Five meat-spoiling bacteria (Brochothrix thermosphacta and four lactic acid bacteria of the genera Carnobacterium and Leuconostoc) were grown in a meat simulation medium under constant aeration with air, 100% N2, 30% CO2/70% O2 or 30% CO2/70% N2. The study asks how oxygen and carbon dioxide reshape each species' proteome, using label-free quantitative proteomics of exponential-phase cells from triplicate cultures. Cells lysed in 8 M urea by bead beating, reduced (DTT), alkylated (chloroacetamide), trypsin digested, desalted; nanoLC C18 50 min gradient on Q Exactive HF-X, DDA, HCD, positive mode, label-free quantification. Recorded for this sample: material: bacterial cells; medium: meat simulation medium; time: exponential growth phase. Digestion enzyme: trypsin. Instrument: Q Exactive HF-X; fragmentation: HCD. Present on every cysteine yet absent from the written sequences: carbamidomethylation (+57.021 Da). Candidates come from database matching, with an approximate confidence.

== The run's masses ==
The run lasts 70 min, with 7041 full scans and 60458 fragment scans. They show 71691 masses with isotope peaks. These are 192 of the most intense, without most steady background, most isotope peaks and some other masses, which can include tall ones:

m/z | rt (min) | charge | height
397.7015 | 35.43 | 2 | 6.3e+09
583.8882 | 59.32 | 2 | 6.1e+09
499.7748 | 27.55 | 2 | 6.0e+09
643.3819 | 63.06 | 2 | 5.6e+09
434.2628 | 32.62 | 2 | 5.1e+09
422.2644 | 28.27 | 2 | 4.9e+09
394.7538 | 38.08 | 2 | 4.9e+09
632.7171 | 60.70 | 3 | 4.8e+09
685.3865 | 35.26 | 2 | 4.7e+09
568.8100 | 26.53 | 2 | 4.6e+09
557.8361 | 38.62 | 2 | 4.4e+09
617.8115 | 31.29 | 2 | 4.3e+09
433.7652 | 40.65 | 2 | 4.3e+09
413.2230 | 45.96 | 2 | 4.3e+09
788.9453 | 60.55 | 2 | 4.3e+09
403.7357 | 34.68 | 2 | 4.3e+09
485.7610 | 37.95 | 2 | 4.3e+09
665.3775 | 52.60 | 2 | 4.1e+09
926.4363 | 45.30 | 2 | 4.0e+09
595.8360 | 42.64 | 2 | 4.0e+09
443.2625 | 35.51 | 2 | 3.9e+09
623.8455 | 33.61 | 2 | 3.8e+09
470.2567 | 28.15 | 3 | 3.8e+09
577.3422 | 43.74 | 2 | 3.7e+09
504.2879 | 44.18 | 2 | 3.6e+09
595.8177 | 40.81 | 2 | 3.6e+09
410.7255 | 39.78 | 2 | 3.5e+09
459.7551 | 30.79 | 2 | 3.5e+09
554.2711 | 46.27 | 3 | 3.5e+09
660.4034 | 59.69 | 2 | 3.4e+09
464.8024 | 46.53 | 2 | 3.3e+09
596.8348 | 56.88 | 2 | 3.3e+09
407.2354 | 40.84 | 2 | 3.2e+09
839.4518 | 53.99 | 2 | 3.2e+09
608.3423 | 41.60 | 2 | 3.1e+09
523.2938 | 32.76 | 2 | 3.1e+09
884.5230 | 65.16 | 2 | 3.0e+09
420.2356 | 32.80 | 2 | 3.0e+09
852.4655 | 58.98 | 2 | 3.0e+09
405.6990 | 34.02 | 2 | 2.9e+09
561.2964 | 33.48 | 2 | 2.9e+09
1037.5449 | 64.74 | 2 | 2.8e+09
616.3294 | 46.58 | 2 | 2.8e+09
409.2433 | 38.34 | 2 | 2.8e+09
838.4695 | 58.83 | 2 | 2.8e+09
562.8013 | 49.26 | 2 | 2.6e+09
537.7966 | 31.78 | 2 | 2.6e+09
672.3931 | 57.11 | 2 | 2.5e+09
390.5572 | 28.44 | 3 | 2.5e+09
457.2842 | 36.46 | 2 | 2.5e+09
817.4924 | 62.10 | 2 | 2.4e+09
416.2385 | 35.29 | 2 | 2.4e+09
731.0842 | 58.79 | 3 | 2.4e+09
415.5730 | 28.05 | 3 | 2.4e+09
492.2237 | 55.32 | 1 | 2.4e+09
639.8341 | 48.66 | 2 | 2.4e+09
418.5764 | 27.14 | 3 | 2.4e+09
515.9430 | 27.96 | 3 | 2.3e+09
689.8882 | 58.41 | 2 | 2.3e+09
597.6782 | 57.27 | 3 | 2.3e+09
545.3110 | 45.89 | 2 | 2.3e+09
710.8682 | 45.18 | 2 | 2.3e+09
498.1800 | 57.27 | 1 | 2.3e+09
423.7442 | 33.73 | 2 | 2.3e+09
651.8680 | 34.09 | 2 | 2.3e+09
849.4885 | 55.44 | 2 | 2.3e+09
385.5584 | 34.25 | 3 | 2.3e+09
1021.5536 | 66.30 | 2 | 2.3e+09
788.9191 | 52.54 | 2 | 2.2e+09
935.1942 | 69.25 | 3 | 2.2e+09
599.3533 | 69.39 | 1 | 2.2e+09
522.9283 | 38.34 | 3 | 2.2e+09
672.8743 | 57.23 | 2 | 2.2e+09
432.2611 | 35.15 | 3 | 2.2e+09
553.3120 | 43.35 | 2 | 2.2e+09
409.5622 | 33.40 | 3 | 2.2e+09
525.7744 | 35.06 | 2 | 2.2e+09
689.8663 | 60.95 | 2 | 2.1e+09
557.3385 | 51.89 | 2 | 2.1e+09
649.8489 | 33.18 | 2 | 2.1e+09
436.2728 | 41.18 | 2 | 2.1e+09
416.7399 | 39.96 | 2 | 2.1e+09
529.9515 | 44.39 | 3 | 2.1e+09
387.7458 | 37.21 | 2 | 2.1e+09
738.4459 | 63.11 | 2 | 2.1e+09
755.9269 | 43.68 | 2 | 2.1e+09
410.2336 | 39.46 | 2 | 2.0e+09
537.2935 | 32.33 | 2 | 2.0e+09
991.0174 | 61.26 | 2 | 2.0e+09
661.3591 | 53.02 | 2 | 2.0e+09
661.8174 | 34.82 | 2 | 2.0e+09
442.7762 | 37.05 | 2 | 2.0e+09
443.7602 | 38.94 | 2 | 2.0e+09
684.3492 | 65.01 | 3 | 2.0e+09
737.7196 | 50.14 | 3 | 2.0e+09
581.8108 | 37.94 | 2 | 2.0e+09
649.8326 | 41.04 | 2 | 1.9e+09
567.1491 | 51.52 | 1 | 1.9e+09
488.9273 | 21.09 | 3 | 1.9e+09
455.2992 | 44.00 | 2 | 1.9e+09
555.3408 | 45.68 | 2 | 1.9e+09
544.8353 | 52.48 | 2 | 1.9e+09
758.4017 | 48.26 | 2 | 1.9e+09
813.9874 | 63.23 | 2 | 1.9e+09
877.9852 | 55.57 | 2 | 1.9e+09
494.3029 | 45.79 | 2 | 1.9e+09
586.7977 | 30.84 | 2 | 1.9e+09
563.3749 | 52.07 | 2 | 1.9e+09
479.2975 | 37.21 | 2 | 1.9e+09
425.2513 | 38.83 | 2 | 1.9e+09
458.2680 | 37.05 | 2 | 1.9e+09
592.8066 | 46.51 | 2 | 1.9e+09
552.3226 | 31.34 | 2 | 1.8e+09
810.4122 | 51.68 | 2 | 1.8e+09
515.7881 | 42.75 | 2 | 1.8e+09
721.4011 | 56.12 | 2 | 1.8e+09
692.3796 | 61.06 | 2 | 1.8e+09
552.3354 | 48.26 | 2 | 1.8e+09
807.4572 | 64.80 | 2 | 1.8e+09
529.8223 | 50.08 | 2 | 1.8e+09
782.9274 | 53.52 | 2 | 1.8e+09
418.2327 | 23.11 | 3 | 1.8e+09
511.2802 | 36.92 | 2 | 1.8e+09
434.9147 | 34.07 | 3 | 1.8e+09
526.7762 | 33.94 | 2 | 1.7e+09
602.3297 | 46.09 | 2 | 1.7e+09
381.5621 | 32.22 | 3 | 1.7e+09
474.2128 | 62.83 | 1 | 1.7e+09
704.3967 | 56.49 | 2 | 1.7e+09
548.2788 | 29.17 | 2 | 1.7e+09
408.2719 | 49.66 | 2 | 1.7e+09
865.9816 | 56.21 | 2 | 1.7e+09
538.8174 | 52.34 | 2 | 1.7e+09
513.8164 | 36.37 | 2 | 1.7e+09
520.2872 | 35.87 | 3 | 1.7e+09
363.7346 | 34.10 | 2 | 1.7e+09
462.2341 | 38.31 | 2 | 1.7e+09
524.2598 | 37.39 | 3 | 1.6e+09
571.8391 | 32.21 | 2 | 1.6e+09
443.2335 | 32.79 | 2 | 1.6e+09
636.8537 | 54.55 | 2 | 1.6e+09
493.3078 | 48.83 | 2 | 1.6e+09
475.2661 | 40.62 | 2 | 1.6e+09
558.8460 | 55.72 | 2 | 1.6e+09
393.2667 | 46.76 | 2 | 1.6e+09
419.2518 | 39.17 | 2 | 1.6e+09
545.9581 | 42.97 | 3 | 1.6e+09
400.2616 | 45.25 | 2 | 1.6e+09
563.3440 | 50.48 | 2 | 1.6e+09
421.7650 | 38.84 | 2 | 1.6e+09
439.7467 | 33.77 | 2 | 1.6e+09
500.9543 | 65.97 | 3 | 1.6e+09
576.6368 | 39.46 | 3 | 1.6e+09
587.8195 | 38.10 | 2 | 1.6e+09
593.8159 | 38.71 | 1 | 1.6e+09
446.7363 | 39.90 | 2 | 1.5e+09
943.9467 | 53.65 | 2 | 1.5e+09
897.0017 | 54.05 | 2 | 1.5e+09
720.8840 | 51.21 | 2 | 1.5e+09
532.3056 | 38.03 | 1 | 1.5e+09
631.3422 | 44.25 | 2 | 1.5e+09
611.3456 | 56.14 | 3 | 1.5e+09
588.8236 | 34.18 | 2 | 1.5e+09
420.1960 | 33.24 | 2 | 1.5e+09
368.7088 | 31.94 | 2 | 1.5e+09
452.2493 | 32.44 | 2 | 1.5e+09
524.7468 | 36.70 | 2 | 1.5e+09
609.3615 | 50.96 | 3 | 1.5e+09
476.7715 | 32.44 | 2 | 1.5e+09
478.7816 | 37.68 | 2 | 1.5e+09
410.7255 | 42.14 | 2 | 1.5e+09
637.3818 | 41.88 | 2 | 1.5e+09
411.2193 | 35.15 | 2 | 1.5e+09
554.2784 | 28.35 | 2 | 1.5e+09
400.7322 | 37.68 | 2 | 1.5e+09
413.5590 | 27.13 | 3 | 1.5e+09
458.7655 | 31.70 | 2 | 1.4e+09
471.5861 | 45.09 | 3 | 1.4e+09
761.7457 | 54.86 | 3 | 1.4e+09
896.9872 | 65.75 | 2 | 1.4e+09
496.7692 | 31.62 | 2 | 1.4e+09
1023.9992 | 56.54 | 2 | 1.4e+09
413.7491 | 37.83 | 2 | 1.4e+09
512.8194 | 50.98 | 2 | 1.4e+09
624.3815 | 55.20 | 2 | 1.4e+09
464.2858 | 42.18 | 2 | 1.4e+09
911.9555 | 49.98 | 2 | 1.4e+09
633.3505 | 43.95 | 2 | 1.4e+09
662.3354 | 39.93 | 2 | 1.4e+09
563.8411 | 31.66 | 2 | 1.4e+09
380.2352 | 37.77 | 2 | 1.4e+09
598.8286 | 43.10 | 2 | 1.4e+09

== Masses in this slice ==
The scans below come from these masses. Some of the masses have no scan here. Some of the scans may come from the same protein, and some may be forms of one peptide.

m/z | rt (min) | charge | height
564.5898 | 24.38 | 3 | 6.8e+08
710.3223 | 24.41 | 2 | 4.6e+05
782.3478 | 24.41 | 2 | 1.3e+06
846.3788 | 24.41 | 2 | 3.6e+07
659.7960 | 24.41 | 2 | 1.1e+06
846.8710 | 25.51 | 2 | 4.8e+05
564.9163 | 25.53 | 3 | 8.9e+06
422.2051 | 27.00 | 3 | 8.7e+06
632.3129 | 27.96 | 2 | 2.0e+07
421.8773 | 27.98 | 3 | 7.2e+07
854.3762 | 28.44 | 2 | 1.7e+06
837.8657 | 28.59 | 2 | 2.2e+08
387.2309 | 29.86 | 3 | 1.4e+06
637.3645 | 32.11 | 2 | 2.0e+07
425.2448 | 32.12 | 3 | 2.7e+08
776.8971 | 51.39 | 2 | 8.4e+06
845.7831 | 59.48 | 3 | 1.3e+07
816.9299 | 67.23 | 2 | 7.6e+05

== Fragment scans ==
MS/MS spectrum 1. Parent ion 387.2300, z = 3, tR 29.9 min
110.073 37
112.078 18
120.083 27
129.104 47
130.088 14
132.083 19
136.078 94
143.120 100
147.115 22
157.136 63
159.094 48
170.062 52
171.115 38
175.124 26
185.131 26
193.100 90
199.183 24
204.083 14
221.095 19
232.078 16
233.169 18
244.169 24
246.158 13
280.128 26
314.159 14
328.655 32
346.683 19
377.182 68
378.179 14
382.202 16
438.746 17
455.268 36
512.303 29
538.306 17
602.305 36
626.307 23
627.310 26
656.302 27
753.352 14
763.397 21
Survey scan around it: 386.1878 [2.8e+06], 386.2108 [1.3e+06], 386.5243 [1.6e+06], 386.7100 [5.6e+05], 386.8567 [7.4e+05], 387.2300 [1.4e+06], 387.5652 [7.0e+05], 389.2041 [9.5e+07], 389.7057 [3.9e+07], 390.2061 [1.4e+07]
Fragment matches: 110.07 (immonium H) | 129.10 (y1-H2O) | 130.09 (y1-NH3) | 143.12 (a2) | 147.12 (y1) | 171.12 (b2) | 346.68 (y6(2+)) | 382.20 (y7(2+)) | 438.75 (y8(2+)) | 763.40 (y7)
Call: VAIIAHVDHGK, probability 85%
From: Large ribosomal subunit assembly factor BipA (typA, A0A1D2L7H3)

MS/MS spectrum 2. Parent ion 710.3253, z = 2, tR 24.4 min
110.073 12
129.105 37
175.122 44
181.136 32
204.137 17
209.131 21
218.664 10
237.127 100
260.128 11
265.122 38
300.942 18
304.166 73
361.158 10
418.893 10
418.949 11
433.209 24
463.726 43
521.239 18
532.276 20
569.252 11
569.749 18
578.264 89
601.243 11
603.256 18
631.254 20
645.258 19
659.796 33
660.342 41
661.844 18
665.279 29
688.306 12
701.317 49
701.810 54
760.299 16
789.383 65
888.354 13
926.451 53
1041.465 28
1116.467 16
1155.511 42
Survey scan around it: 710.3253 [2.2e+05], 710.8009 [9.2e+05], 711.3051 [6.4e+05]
Fragment matches: 110.07 (immonium H) | 175.12 (y1) | 237.13 (a2) | 265.12 (b2) | 304.17 (y2) | 361.16 (b3-H2O) | 433.21 (y3) | 463.73 (y7(2+)) | 521.24 (y8(2+)) | 532.28 (y4) | 569.25 (y9-H2O(2+)) | 569.75 (y9-NH3(2+)) | 578.26 (y9(2+)) | 603.26 (a5) | 631.25 (b5) | 659.80 (y10(2+)) | 660.34 (y5) | 701.32 (prec-H2O(2+)) | 701.81 (prec-NH3(2+)) | 760.30 (b6) | 789.38 (y6) | 888.35 (b7) | 926.45 (y7) | 1041.47 (y8) | 1116.47 (b9) | 1155.51 (y9)
Call: TYNDHEQVEER, probability 99%
From: Large ribosomal subunit assembly factor BipA (typA, A0A1D2L7H3)

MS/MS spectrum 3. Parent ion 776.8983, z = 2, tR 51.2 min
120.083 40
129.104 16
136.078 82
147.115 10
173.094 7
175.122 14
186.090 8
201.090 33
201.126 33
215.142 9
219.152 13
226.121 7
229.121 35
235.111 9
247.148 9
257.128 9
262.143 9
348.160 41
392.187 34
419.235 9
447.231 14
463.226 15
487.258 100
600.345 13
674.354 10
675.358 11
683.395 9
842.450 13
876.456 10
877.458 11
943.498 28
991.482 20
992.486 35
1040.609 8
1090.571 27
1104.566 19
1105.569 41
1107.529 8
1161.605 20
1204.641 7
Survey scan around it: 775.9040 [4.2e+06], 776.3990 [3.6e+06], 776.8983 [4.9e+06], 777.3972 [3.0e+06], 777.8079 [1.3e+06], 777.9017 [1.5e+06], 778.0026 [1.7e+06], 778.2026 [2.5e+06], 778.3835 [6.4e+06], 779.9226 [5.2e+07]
Fragment matches: 120.08 (immonium F) | 129.10 (y1-H2O) | 136.08 (immonium Y) | 147.12 (y1) | 201.13 (a2) | 226.12 (internal PQ) | 229.12 (b2) | 235.11 (internal YA) | 262.14 (y2) | 392.19 (b3) | 463.23 (b4) | 487.26 (y4) | 600.35 (y5) | 842.45 (y7) | 943.50 (y8) | 1090.57 (y9) | 1161.61 (y10)
Call: DLYAFTNQLPQDK, probability 99%
From: rRNA methyltransferase (CNY62_11485, A0A1D2KW20)
Probable co-eluting peptide: AEFVIDTTGEALER, 2+, precursor 775.90. Ions: 175.12 (y1) | 201.09 (b2) | 348.16 (b3) | 447.23 (b4) | 674.35 (y6) | 876.46 (y8) | 991.48 (y9) | 1104.57 (y10)

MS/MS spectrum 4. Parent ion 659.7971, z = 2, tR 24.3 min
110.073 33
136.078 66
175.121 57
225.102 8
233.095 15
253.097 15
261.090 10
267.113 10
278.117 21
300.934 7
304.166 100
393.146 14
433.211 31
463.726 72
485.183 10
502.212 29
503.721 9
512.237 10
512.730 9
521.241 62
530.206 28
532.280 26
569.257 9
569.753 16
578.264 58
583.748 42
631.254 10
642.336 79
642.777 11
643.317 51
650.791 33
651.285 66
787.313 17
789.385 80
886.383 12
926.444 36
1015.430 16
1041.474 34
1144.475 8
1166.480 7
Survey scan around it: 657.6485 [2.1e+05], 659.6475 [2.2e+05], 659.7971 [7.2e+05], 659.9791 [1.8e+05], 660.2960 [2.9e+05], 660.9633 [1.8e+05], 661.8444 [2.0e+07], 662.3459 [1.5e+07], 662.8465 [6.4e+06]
Compared with scan 2, the neutral mass is about 101.06 Da lighter. The two peak together, so the shorter may have broken off the longer in the ion source. Recurring here: that scan's y3, y4, y6, y7, y7(2+), y8, y8(2+) and y9(2+). Shifted by that mass: scan 2's b5 to 530.21 (b4 here), b7 to 787.31 (b6 here), b9 to 1015.43 (b8 here).
Fragment matches: 110.07 (immonium H) | 136.08 (immonium Y) | 175.12 (y1) | 225.10 (internal DH-CO) | 253.10 (internal DH) | 261.09 (b2-NH3) | 267.11 (internal HE) | 278.12 (b2) | 304.17 (y2) | 393.15 (b3) | 433.21 (y3) | 463.73 (y7(2+)) | 502.21 (a4) | 512.24 (y8-H2O(2+)) | 512.73 (y8-NH3(2+)) | 521.24 (y8(2+)) | 530.21 (b4) | 532.28 (y4) | 569.26 (y9-H2O(2+)) | 569.75 (y9-NH3(2+)) | 578.26 (y9(2+)) | 642.34 (y5-H2O) | 643.32 (y5-NH3) | 650.79 (prec-H2O(2+)) | 651.29 (prec-NH3(2+)) | 787.31 (b6) | 789.39 (y6) | 886.38 (b7) | 926.44 (y7) | 1015.43 (b8) | 1041.47 (y8) | 1144.48 (b9)
Call: YNDHEQVEER, probability 99%
From: Large ribosomal subunit assembly factor BipA (typA, A0A1D2L7H3)

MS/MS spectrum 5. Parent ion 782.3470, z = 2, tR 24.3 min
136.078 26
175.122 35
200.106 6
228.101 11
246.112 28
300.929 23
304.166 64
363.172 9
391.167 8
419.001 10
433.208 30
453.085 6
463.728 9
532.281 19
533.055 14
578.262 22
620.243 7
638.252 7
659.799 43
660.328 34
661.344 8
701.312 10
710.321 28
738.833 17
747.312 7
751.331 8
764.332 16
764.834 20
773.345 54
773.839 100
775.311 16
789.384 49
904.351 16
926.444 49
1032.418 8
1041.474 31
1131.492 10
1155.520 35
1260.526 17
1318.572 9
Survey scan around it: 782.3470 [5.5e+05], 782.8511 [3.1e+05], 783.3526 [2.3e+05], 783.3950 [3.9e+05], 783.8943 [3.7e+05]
Against scan 2, this peptide measures about 144.04 Da heavier. The two peak together, so the shorter may have broken off the longer in the ion source. Recurring here: scan 2's y4, y6, y7, y7(2+), y8, y9, y9(2+) and y10(2+). Moved by the same mass: that scan's b5 to 775.31 (b7 here), b6 to 904.35 (b8 here), b7 to 1032.42 (b9 here), b9 to 1260.53 (b11 here).
Fragment matches: 136.08 (immonium Y) | 175.12 (y1) | 228.10 (b3-H2O) | 246.11 (b3) | 304.17 (y2) | 391.17 (b4-H2O) | 433.21 (y3) | 463.73 (y7(2+)) | 532.28 (y4) | 578.26 (y9(2+)) | 620.24 (b6-H2O) | 638.25 (b6) | 659.80 (y10(2+)) | 701.31 (y11-H2O(2+)) | 710.32 (y11(2+)) | 738.83 (y12(2+)) | 747.31 (a7) | 773.35 (prec-H2O(2+)) | 773.84 (prec-NH3(2+)) | 775.31 (b7) | 789.38 (y6) | 904.35 (b8) | 926.44 (y7) | 1032.42 (b9) | 1041.47 (y8) | 1131.49 (b10) | 1155.52 (y9) | 1260.53 (b11) | 1318.57 (y10)
Call: SGTYNDHEQVEER, probability 99%
From: Large ribosomal subunit assembly factor BipA (typA, A0A1D2L7H3)

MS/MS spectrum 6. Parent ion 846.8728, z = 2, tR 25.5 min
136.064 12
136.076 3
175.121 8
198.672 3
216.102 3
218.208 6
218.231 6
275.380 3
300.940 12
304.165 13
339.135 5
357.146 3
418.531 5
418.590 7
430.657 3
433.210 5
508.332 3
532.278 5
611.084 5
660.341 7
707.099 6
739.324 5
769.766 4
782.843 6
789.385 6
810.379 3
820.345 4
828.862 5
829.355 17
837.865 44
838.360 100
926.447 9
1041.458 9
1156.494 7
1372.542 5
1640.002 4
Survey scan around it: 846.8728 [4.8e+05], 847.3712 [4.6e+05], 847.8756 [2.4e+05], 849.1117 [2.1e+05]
Relative to scan 5, the neutral mass is about 129.05 Da heavier. Recurring here: that scan's y1, y2, y3, y4, y6 and y7.
Fragment matches: 136.08 (immonium Y) | 175.12 (y1) | 216.10 (b2) | 304.17 (y2) | 357.15 (b4-NH3) | 433.21 (y3) | 532.28 (y4) | 660.34 (y5) | 739.32 (y12(2+)) | 782.84 (y13(2+)) | 789.39 (y6) | 837.87 (prec-H2O(2+)) | 838.36 (prec-NH3(2+)) | 926.45 (y7) | 1156.49 (y9) | 1372.54 (b12-NH3)
Call: QSGTYN(deam)DHEQVEER, probability 99%
From: Large ribosomal subunit assembly factor BipA (typA, A0A1D2L7H3)

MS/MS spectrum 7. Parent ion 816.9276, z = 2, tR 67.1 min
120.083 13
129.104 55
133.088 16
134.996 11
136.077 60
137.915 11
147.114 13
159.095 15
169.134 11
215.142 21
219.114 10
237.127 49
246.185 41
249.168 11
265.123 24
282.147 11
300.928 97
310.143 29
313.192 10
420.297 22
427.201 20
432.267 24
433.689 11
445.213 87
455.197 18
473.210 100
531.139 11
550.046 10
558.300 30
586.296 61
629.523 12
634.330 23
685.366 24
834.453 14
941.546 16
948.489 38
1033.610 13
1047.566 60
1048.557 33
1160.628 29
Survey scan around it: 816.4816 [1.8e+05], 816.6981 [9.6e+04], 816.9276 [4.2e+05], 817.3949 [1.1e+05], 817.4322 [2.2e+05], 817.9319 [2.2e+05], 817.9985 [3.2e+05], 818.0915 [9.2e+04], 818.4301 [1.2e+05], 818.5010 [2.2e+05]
Fragment matches: 136.08 (immonium Y) | 159.10 (immonium W) | 237.13 (internal TY-CO) | 246.19 (y2) | 265.12 (internal TY) | 282.15 (a3) | 310.14 (b3) | 432.27 (y3) | 445.21 (a4) | 455.20 (b4-H2O) | 473.21 (b4) | 558.30 (a5) | 586.30 (b5) | 634.33 (y5) | 685.37 (b6) | 834.45 (y7) | 948.49 (y8) | 1047.57 (y9)
Call: (pyro)-QPTYIVNSLSDWKV, probability 99%
From: TIGR01457 family HAD-type hydrolase (CNY62_08355, A0A1D2K067)

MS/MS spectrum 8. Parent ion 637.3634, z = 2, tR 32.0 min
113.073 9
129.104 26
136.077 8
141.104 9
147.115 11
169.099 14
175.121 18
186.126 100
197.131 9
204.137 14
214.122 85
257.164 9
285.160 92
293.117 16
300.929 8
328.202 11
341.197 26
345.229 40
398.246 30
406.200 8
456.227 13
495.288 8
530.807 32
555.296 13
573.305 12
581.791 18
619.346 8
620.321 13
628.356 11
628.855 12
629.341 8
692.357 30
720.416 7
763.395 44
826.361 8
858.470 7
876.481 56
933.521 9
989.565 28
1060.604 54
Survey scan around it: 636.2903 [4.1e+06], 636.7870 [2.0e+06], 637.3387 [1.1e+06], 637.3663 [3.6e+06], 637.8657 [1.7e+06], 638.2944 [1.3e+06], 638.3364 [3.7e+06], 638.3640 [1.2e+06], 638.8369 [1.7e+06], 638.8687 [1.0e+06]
Against scan 1, the neutral mass is about 114.04 Da heavier. The peaks in common include that scan's y1 and y7. Shifted by that mass: scan 1's b2 to 285.16 (b3 here).
Fragment matches: 129.10 (y1-H2O) | 147.12 (y1) | 186.13 (a2) | 204.14 (y2) | 214.12 (b2) | 257.16 (a3) | 285.16 (b3) | 341.20 (y3) | 398.25 (b4) | 456.23 (y4) | 495.29 (y9(2+)) | 530.81 (y10(2+)) | 555.30 (y5) | 628.36 (prec-H2O(2+)) | 628.86 (prec-NH3(2+)) | 692.36 (y6) | 763.40 (y7) | 858.47 (y8-H2O) | 876.48 (y8) | 933.52 (b9) | 989.57 (y9) | 1060.60 (y10)
Call: NVAIIAHVDHGK, probability 99%
From: Large ribosomal subunit assembly factor BipA (typA, A0A1D2L7H3)

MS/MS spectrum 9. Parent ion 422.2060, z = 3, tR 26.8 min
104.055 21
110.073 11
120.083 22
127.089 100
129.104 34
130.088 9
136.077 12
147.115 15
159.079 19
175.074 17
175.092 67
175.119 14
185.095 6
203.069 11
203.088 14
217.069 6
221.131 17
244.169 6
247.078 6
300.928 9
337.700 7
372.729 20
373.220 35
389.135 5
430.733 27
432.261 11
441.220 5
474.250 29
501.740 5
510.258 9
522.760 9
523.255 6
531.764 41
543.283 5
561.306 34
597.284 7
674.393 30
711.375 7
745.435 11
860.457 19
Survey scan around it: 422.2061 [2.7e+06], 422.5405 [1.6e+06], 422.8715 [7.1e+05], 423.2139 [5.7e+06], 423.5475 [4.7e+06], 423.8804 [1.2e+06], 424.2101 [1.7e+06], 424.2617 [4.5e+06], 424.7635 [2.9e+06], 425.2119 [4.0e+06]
Fragment matches: 104.06 (immonium M) | 175.07 (internal DS-CO) | 175.09 (a2) | 175.12 (y1) | 203.07 (internal DS) | 203.09 (b2) | 247.08 (internal MD) | 337.70 (y5(2+)) | 373.22 (y6(2+)) | 389.14 (internal DSN(deam)A) | 430.73 (y7(2+)) | 432.26 (y3) | 474.25 (y8(2+)) | 522.76 (y9-H2O(2+)) | 523.26 (y9-NH3(2+)) | 531.76 (y9(2+)) | 561.31 (y4) | 597.28 (y10(2+)) | 674.39 (y5) | 745.44 (y6) | 860.46 (y7)
Call: AMDSN(deam)AIEKER, probability 99%
From: Large ribosomal subunit assembly factor BipA (typA, A0A1D2L7H3)

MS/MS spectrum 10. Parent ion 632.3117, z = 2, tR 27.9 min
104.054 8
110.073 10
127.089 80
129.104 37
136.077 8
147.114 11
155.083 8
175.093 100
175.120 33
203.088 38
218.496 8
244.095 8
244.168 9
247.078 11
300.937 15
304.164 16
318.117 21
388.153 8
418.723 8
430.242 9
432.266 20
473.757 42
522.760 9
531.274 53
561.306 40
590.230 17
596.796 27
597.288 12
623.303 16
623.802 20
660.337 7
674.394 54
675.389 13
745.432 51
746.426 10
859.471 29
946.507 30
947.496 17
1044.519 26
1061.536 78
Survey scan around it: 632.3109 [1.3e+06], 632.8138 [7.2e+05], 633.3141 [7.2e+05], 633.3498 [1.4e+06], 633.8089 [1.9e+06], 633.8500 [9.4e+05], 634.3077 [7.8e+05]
Against scan 9, this peptide measures about 0.99 Da lighter. Recurring here: that scan's b2, y1, y3, y4, y5 and y6. Moved by the same mass, divided by the ion's charge: that scan's y7 to 859.47, y7(2+) to 430.24, y8(2+) to 473.76, y9(2+) to 531.27, y10(2+) to 596.80.
Fragment matches: 104.05 (immonium M) | 175.09 (a2) | 175.12 (y1) | 203.09 (b2) | 247.08 (internal MD) | 304.16 (y2) | 318.12 (b3) | 388.15 (internal DSNA) | 430.24 (y7(2+)) | 432.27 (y3) | 473.76 (y8(2+)) | 522.76 (y9-NH3(2+)) | 531.27 (y9(2+)) | 561.31 (y4) | 590.23 (b6) | 596.80 (y10(2+)) | 623.30 (prec-H2O(2+)) | 623.80 (prec-NH3(2+)) | 674.39 (y5) | 745.43 (y6) | 859.47 (y7) | 946.51 (y8) | 1044.52 (y9-NH3) | 1061.54 (y9)
Call: AMDSNAIEKER, probability 99%
From: Large ribosomal subunit assembly factor BipA (typA, A0A1D2L7H3)

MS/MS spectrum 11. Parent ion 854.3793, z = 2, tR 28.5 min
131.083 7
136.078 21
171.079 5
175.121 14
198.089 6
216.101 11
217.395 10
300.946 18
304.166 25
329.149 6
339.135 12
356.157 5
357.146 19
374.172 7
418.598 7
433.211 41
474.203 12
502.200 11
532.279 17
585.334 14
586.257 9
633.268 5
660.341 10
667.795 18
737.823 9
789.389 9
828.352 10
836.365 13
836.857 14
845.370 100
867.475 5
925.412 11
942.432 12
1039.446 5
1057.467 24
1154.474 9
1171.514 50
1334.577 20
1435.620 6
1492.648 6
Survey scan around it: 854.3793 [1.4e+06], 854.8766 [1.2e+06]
Against scan 6, the neutral mass is about 15.01 Da heavier. The peaks in common include that scan's b2, y1, y2, y3, y4, y5 and y6. Moved by the same mass: that scan's y9 to 1171.51.
Fragment matches: 136.08 (immonium Y) | 175.12 (y1) | 198.09 (b2-H2O) | 216.10 (b2) | 304.17 (y2) | 356.16 (b4-H2O) | 357.15 (b4-NH3) | 374.17 (b4) | 433.21 (y3) | 532.28 (y4) | 586.26 (y9(2+)) | 633.27 (b6-H2O) | 660.34 (y5) | 667.80 (y10(2+)) | 737.82 (y12-H2O(2+)) | 789.39 (y6) | 845.37 (prec-H2O(2+)) | 925.41 (y7-NH3) | 942.43 (y7) | 1039.45 (y8-H2O) | 1057.47 (y8) | 1154.47 (y9-NH3) | 1171.51 (y9) | 1334.58 (y10) | 1435.62 (y11) | 1492.65 (y12)
Call: QSGTYNDH(ox)EQVEER, probability 90%
From: Large ribosomal subunit assembly factor BipA (typA, A0A1D2L7H3)

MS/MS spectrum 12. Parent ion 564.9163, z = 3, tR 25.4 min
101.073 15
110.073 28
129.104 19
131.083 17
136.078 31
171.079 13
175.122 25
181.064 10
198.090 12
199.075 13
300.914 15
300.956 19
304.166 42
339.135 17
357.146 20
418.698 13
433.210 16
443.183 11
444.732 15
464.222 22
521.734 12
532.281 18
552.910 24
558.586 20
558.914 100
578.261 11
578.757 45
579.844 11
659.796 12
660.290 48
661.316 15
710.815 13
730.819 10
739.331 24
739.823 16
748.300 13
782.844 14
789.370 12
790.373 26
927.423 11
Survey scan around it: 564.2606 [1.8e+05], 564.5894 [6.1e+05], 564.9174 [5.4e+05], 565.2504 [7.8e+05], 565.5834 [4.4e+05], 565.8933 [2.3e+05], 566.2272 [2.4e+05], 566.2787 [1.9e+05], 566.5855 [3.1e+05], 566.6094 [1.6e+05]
The same neutral mass as scan 6, in a different charge state and at about the same time. A modification may sit on another residue here, which would move the fragments between the two sites. The peaks in common include scan 6's y1, y2, y3, y4, y12(2+) and y13(2+).
Fragment matches: 101.07 (a1) | 110.07 (immonium H) | 136.08 (immonium Y) | 175.12 (y1) | 198.09 (b2-H2O) | 199.08 (b2-NH3) | 304.17 (y2) | 357.15 (b4-NH3) | 433.21 (y3) | 443.18 (b8-H2O(2+)) | 464.22 (y7(2+)) | 521.73 (y8(2+)) | 532.28 (y4) | 558.91 (prec-H2O(3+)) | 578.76 (y9(2+)) | 660.29 (y10(2+)) | 710.82 (y11(2+)) | 730.82 (y12-NH3(2+)) | 739.33 (y12(2+)) | 748.30 (b7-H2O) | 782.84 (y13(2+)) | 790.37 (y6) | 927.42 (y7)
Call: QSGTYNDHEQ(deam)VEER, probability 99%
From: Large ribosomal subunit assembly factor BipA (typA, A0A1D2L7H3)

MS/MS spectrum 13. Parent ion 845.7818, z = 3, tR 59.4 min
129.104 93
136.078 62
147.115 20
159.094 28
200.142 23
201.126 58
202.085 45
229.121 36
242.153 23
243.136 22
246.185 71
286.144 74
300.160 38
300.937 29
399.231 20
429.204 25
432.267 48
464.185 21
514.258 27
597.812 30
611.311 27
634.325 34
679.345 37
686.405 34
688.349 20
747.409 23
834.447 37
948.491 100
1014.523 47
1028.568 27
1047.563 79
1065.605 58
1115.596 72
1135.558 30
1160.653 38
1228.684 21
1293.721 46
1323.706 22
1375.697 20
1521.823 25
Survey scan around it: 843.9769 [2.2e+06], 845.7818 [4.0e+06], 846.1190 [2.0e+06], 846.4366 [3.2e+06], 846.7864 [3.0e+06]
Compared with scan 7, this peptide measures about 902.48 Da heavier. Shared peaks include scan 7's y2, y3, y5, y7, y8 and y9. Shifted by that mass: that scan's b4 to 1375.70 (b12 here).
Fragment matches: 136.08 (immonium Y) | 159.09 (immonium W) | 201.13 (internal TV) | 202.09 (internal NS) | 229.12 (internal DL) | 243.14 (internal LE) | 246.19 (y2) | 300.16 (b3) | 429.20 (b4) | 432.27 (y3) | 597.81 (b11-H2O(2+)) | 611.31 (b6-H2O) | 634.33 (y5) | 679.35 (b12-H2O(2+)) | 688.35 (b12(2+)) | 747.41 (y6) | 834.45 (y7) | 948.49 (y8) | 1014.52 (b9) | 1047.56 (y9) | 1160.65 (y10) | 1323.71 (y11) | 1375.70 (b12) | 1521.82 (y13)
Call: ADLETVEKQPTYIVNSLSDWKV, probability 99%
From: TIGR01457 family HAD-type hydrolase (CNY62_08355, A0A1D2K067)

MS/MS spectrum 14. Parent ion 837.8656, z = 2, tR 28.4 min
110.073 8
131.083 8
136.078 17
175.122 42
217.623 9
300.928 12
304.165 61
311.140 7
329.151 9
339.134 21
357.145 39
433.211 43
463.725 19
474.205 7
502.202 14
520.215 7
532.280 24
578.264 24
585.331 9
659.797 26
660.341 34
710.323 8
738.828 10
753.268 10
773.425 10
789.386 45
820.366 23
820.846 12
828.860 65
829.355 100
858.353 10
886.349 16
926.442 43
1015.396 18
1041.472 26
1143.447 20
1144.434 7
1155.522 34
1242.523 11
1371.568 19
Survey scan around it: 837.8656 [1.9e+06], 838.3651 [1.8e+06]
Relative to scan 12, this peptide measures about 18.01 Da lighter. Shared peaks include scan 12's y1, y2, y3 and y4.
Fragment matches: 110.07 (immonium H) | 136.08 (immonium Y) | 175.12 (y1) | 304.17 (y2) | 329.15 (a4) | 339.13 (b4-H2O) | 357.15 (b4) | 433.21 (y3) | 463.73 (y7(2+)) | 502.20 (b5-H2O) | 520.22 (b5) | 532.28 (y4) | 578.26 (y9(2+)) | 659.80 (y10(2+)) | 660.34 (y5) | 710.32 (y11(2+)) | 738.83 (y12(2+)) | 789.39 (y6) | 828.86 (prec-H2O(2+)) | 829.36 (prec-NH3(2+)) | 858.35 (a8) | 886.35 (b8) | 926.44 (y7) | 1015.40 (b9) | 1041.47 (y8) | 1143.45 (b10) | 1155.52 (y9) | 1242.52 (b11) | 1371.57 (b12)
Call: (pyro)-QSGTYNDHEQVEER, probability 99%
From: Large ribosomal subunit assembly factor BipA (typA, A0A1D2L7H3)

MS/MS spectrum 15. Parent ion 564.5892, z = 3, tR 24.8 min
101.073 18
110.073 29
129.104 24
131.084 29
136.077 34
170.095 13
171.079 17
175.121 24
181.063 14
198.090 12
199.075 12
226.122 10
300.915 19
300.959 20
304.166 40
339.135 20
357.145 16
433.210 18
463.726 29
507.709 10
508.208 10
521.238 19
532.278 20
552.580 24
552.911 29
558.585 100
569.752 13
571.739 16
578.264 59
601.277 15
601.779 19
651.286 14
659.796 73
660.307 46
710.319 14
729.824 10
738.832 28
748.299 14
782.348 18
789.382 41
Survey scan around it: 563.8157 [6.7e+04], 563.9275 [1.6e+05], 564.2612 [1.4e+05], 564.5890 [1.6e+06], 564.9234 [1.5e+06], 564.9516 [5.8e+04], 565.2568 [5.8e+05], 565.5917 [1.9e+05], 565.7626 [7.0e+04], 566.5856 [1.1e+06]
Relative to scan 12, the neutral mass is about 0.98 Da lighter. Shared peaks include scan 12's y1, y2, y3 and y4. Moved by the same mass, divided by the ion's charge: scan 12's y6 to 789.38, y7(2+) to 463.73, y8(2+) to 521.24, y9(2+) to 578.26, y10(2+) to 659.80.
Fragment matches: 101.07 (a1) | 110.07 (immonium H) | 136.08 (immonium Y) | 175.12 (y1) | 198.09 (b2-H2O) | 199.08 (b2-NH3) | 304.17 (y2) | 357.15 (b4-NH3) | 433.21 (y3) | 463.73 (y7(2+)) | 507.71 (b9-H2O(2+)) | 508.21 (b9-H2O(2+) iso1) | 521.24 (y8(2+)) | 532.28 (y4) | 558.59 (prec-H2O(3+)) | 569.75 (y9-NH3(2+)) | 571.74 (b10-H2O(2+)) | 578.26 (y9(2+)) | 651.29 (b6) | 659.80 (y10(2+)) | 710.32 (y11(2+)) | 729.82 (y12-H2O(2+)) | 738.83 (y12(2+)) | 748.30 (b7-H2O) | 782.35 (y13(2+)) | 789.38 (y6)
Call: QSGTYNDHEQVEER, probability 99%
From: Large ribosomal subunit assembly factor BipA (typA, A0A1D2L7H3)

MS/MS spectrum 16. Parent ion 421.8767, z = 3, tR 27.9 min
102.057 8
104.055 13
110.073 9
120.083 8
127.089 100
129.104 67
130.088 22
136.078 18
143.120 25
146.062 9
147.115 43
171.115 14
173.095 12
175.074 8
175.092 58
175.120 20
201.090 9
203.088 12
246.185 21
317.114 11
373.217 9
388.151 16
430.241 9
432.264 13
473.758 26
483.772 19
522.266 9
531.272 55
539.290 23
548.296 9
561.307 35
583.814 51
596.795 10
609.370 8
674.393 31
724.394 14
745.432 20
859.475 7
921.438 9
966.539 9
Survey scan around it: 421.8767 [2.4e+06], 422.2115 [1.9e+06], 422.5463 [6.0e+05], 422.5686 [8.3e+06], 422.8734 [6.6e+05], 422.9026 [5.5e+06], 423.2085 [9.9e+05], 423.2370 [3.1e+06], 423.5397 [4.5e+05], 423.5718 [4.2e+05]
The same neutral mass as scan 10, at another charge and at about the same time. Shared peaks include scan 10's y4, y5, y6, y7, y7(2+), y8(2+), y9(2+) and y10(2+).
Fragment matches: 102.06 (immonium E) | 104.06 (immonium M) | 175.09 (a2) | 175.12 (y1) | 203.09 (b2) | 317.11 (internal DSN) | 373.22 (y6(2+)) | 388.15 (internal DSNA) | 430.24 (y7(2+)) | 432.26 (y3) | 473.76 (y8(2+)) | 522.27 (y9-H2O(2+)) | 531.27 (y9(2+)) | 561.31 (y4) | 596.80 (y10(2+)) | 674.39 (y5) | 745.43 (y6) | 859.48 (y7)
Call: AMDSNAIEKER, probability 99%
From: Large ribosomal subunit assembly factor BipA (typA, A0A1D2L7H3)

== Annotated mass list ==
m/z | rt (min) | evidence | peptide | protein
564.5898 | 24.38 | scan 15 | QSGTYNDHEQVEER | typA
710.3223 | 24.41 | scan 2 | TYNDHEQVEER | typA
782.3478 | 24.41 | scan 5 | SGTYNDHEQVEER | typA
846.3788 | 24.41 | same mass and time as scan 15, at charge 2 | QSGTYNDHEQVEER | typA
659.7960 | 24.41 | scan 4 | YNDHEQVEER | typA
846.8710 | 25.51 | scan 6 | QSGTYN(deam)DHEQVEER | typA
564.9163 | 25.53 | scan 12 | QSGTYNDHEQ(deam)VEER | typA
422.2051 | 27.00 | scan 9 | AMDSN(deam)AIEKER | typA
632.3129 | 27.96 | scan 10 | AMDSNAIEKER | typA
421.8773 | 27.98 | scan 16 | AMDSNAIEKER | typA
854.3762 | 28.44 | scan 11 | QSGTYNDH(ox)EQVEER | typA
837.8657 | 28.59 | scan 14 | (pyro)-QSGTYNDHEQVEER | typA
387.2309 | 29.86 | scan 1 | VAIIAHVDHGK | typA
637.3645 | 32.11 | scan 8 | NVAIIAHVDHGK | typA
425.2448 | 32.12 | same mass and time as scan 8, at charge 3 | NVAIIAHVDHGK | typA
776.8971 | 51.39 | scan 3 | DLYAFTNQLPQDK | rRNA methyltransferase (A0A1D2KW20)
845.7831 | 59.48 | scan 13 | ADLETVEKQPTYIVNSLSDWKV | TIGR01457 family HAD-type hydrolase (A0A1D2K067)
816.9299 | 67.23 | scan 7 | (pyro)-QPTYIVNSLSDWKV | TIGR01457 family HAD-type hydrolase (A0A1D2K067)

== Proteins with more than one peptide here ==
- Scans 1, 2, 4, 5, 6, 8, 9, 10, 11, 12, 14, 15 and 16: 7 peptides of Large ribosomal subunit assembly factor BipA (typA, A0A1D2L7H3). These scans cover residues 9-20 and 30-54 of its 609 residues.
- Scans 7 and 13: 2 peptides of TIGR01457 family HAD-type hydrolase (CNY62_08355, A0A1D2K067). These scans cover residues 233-254 of its 254 residues.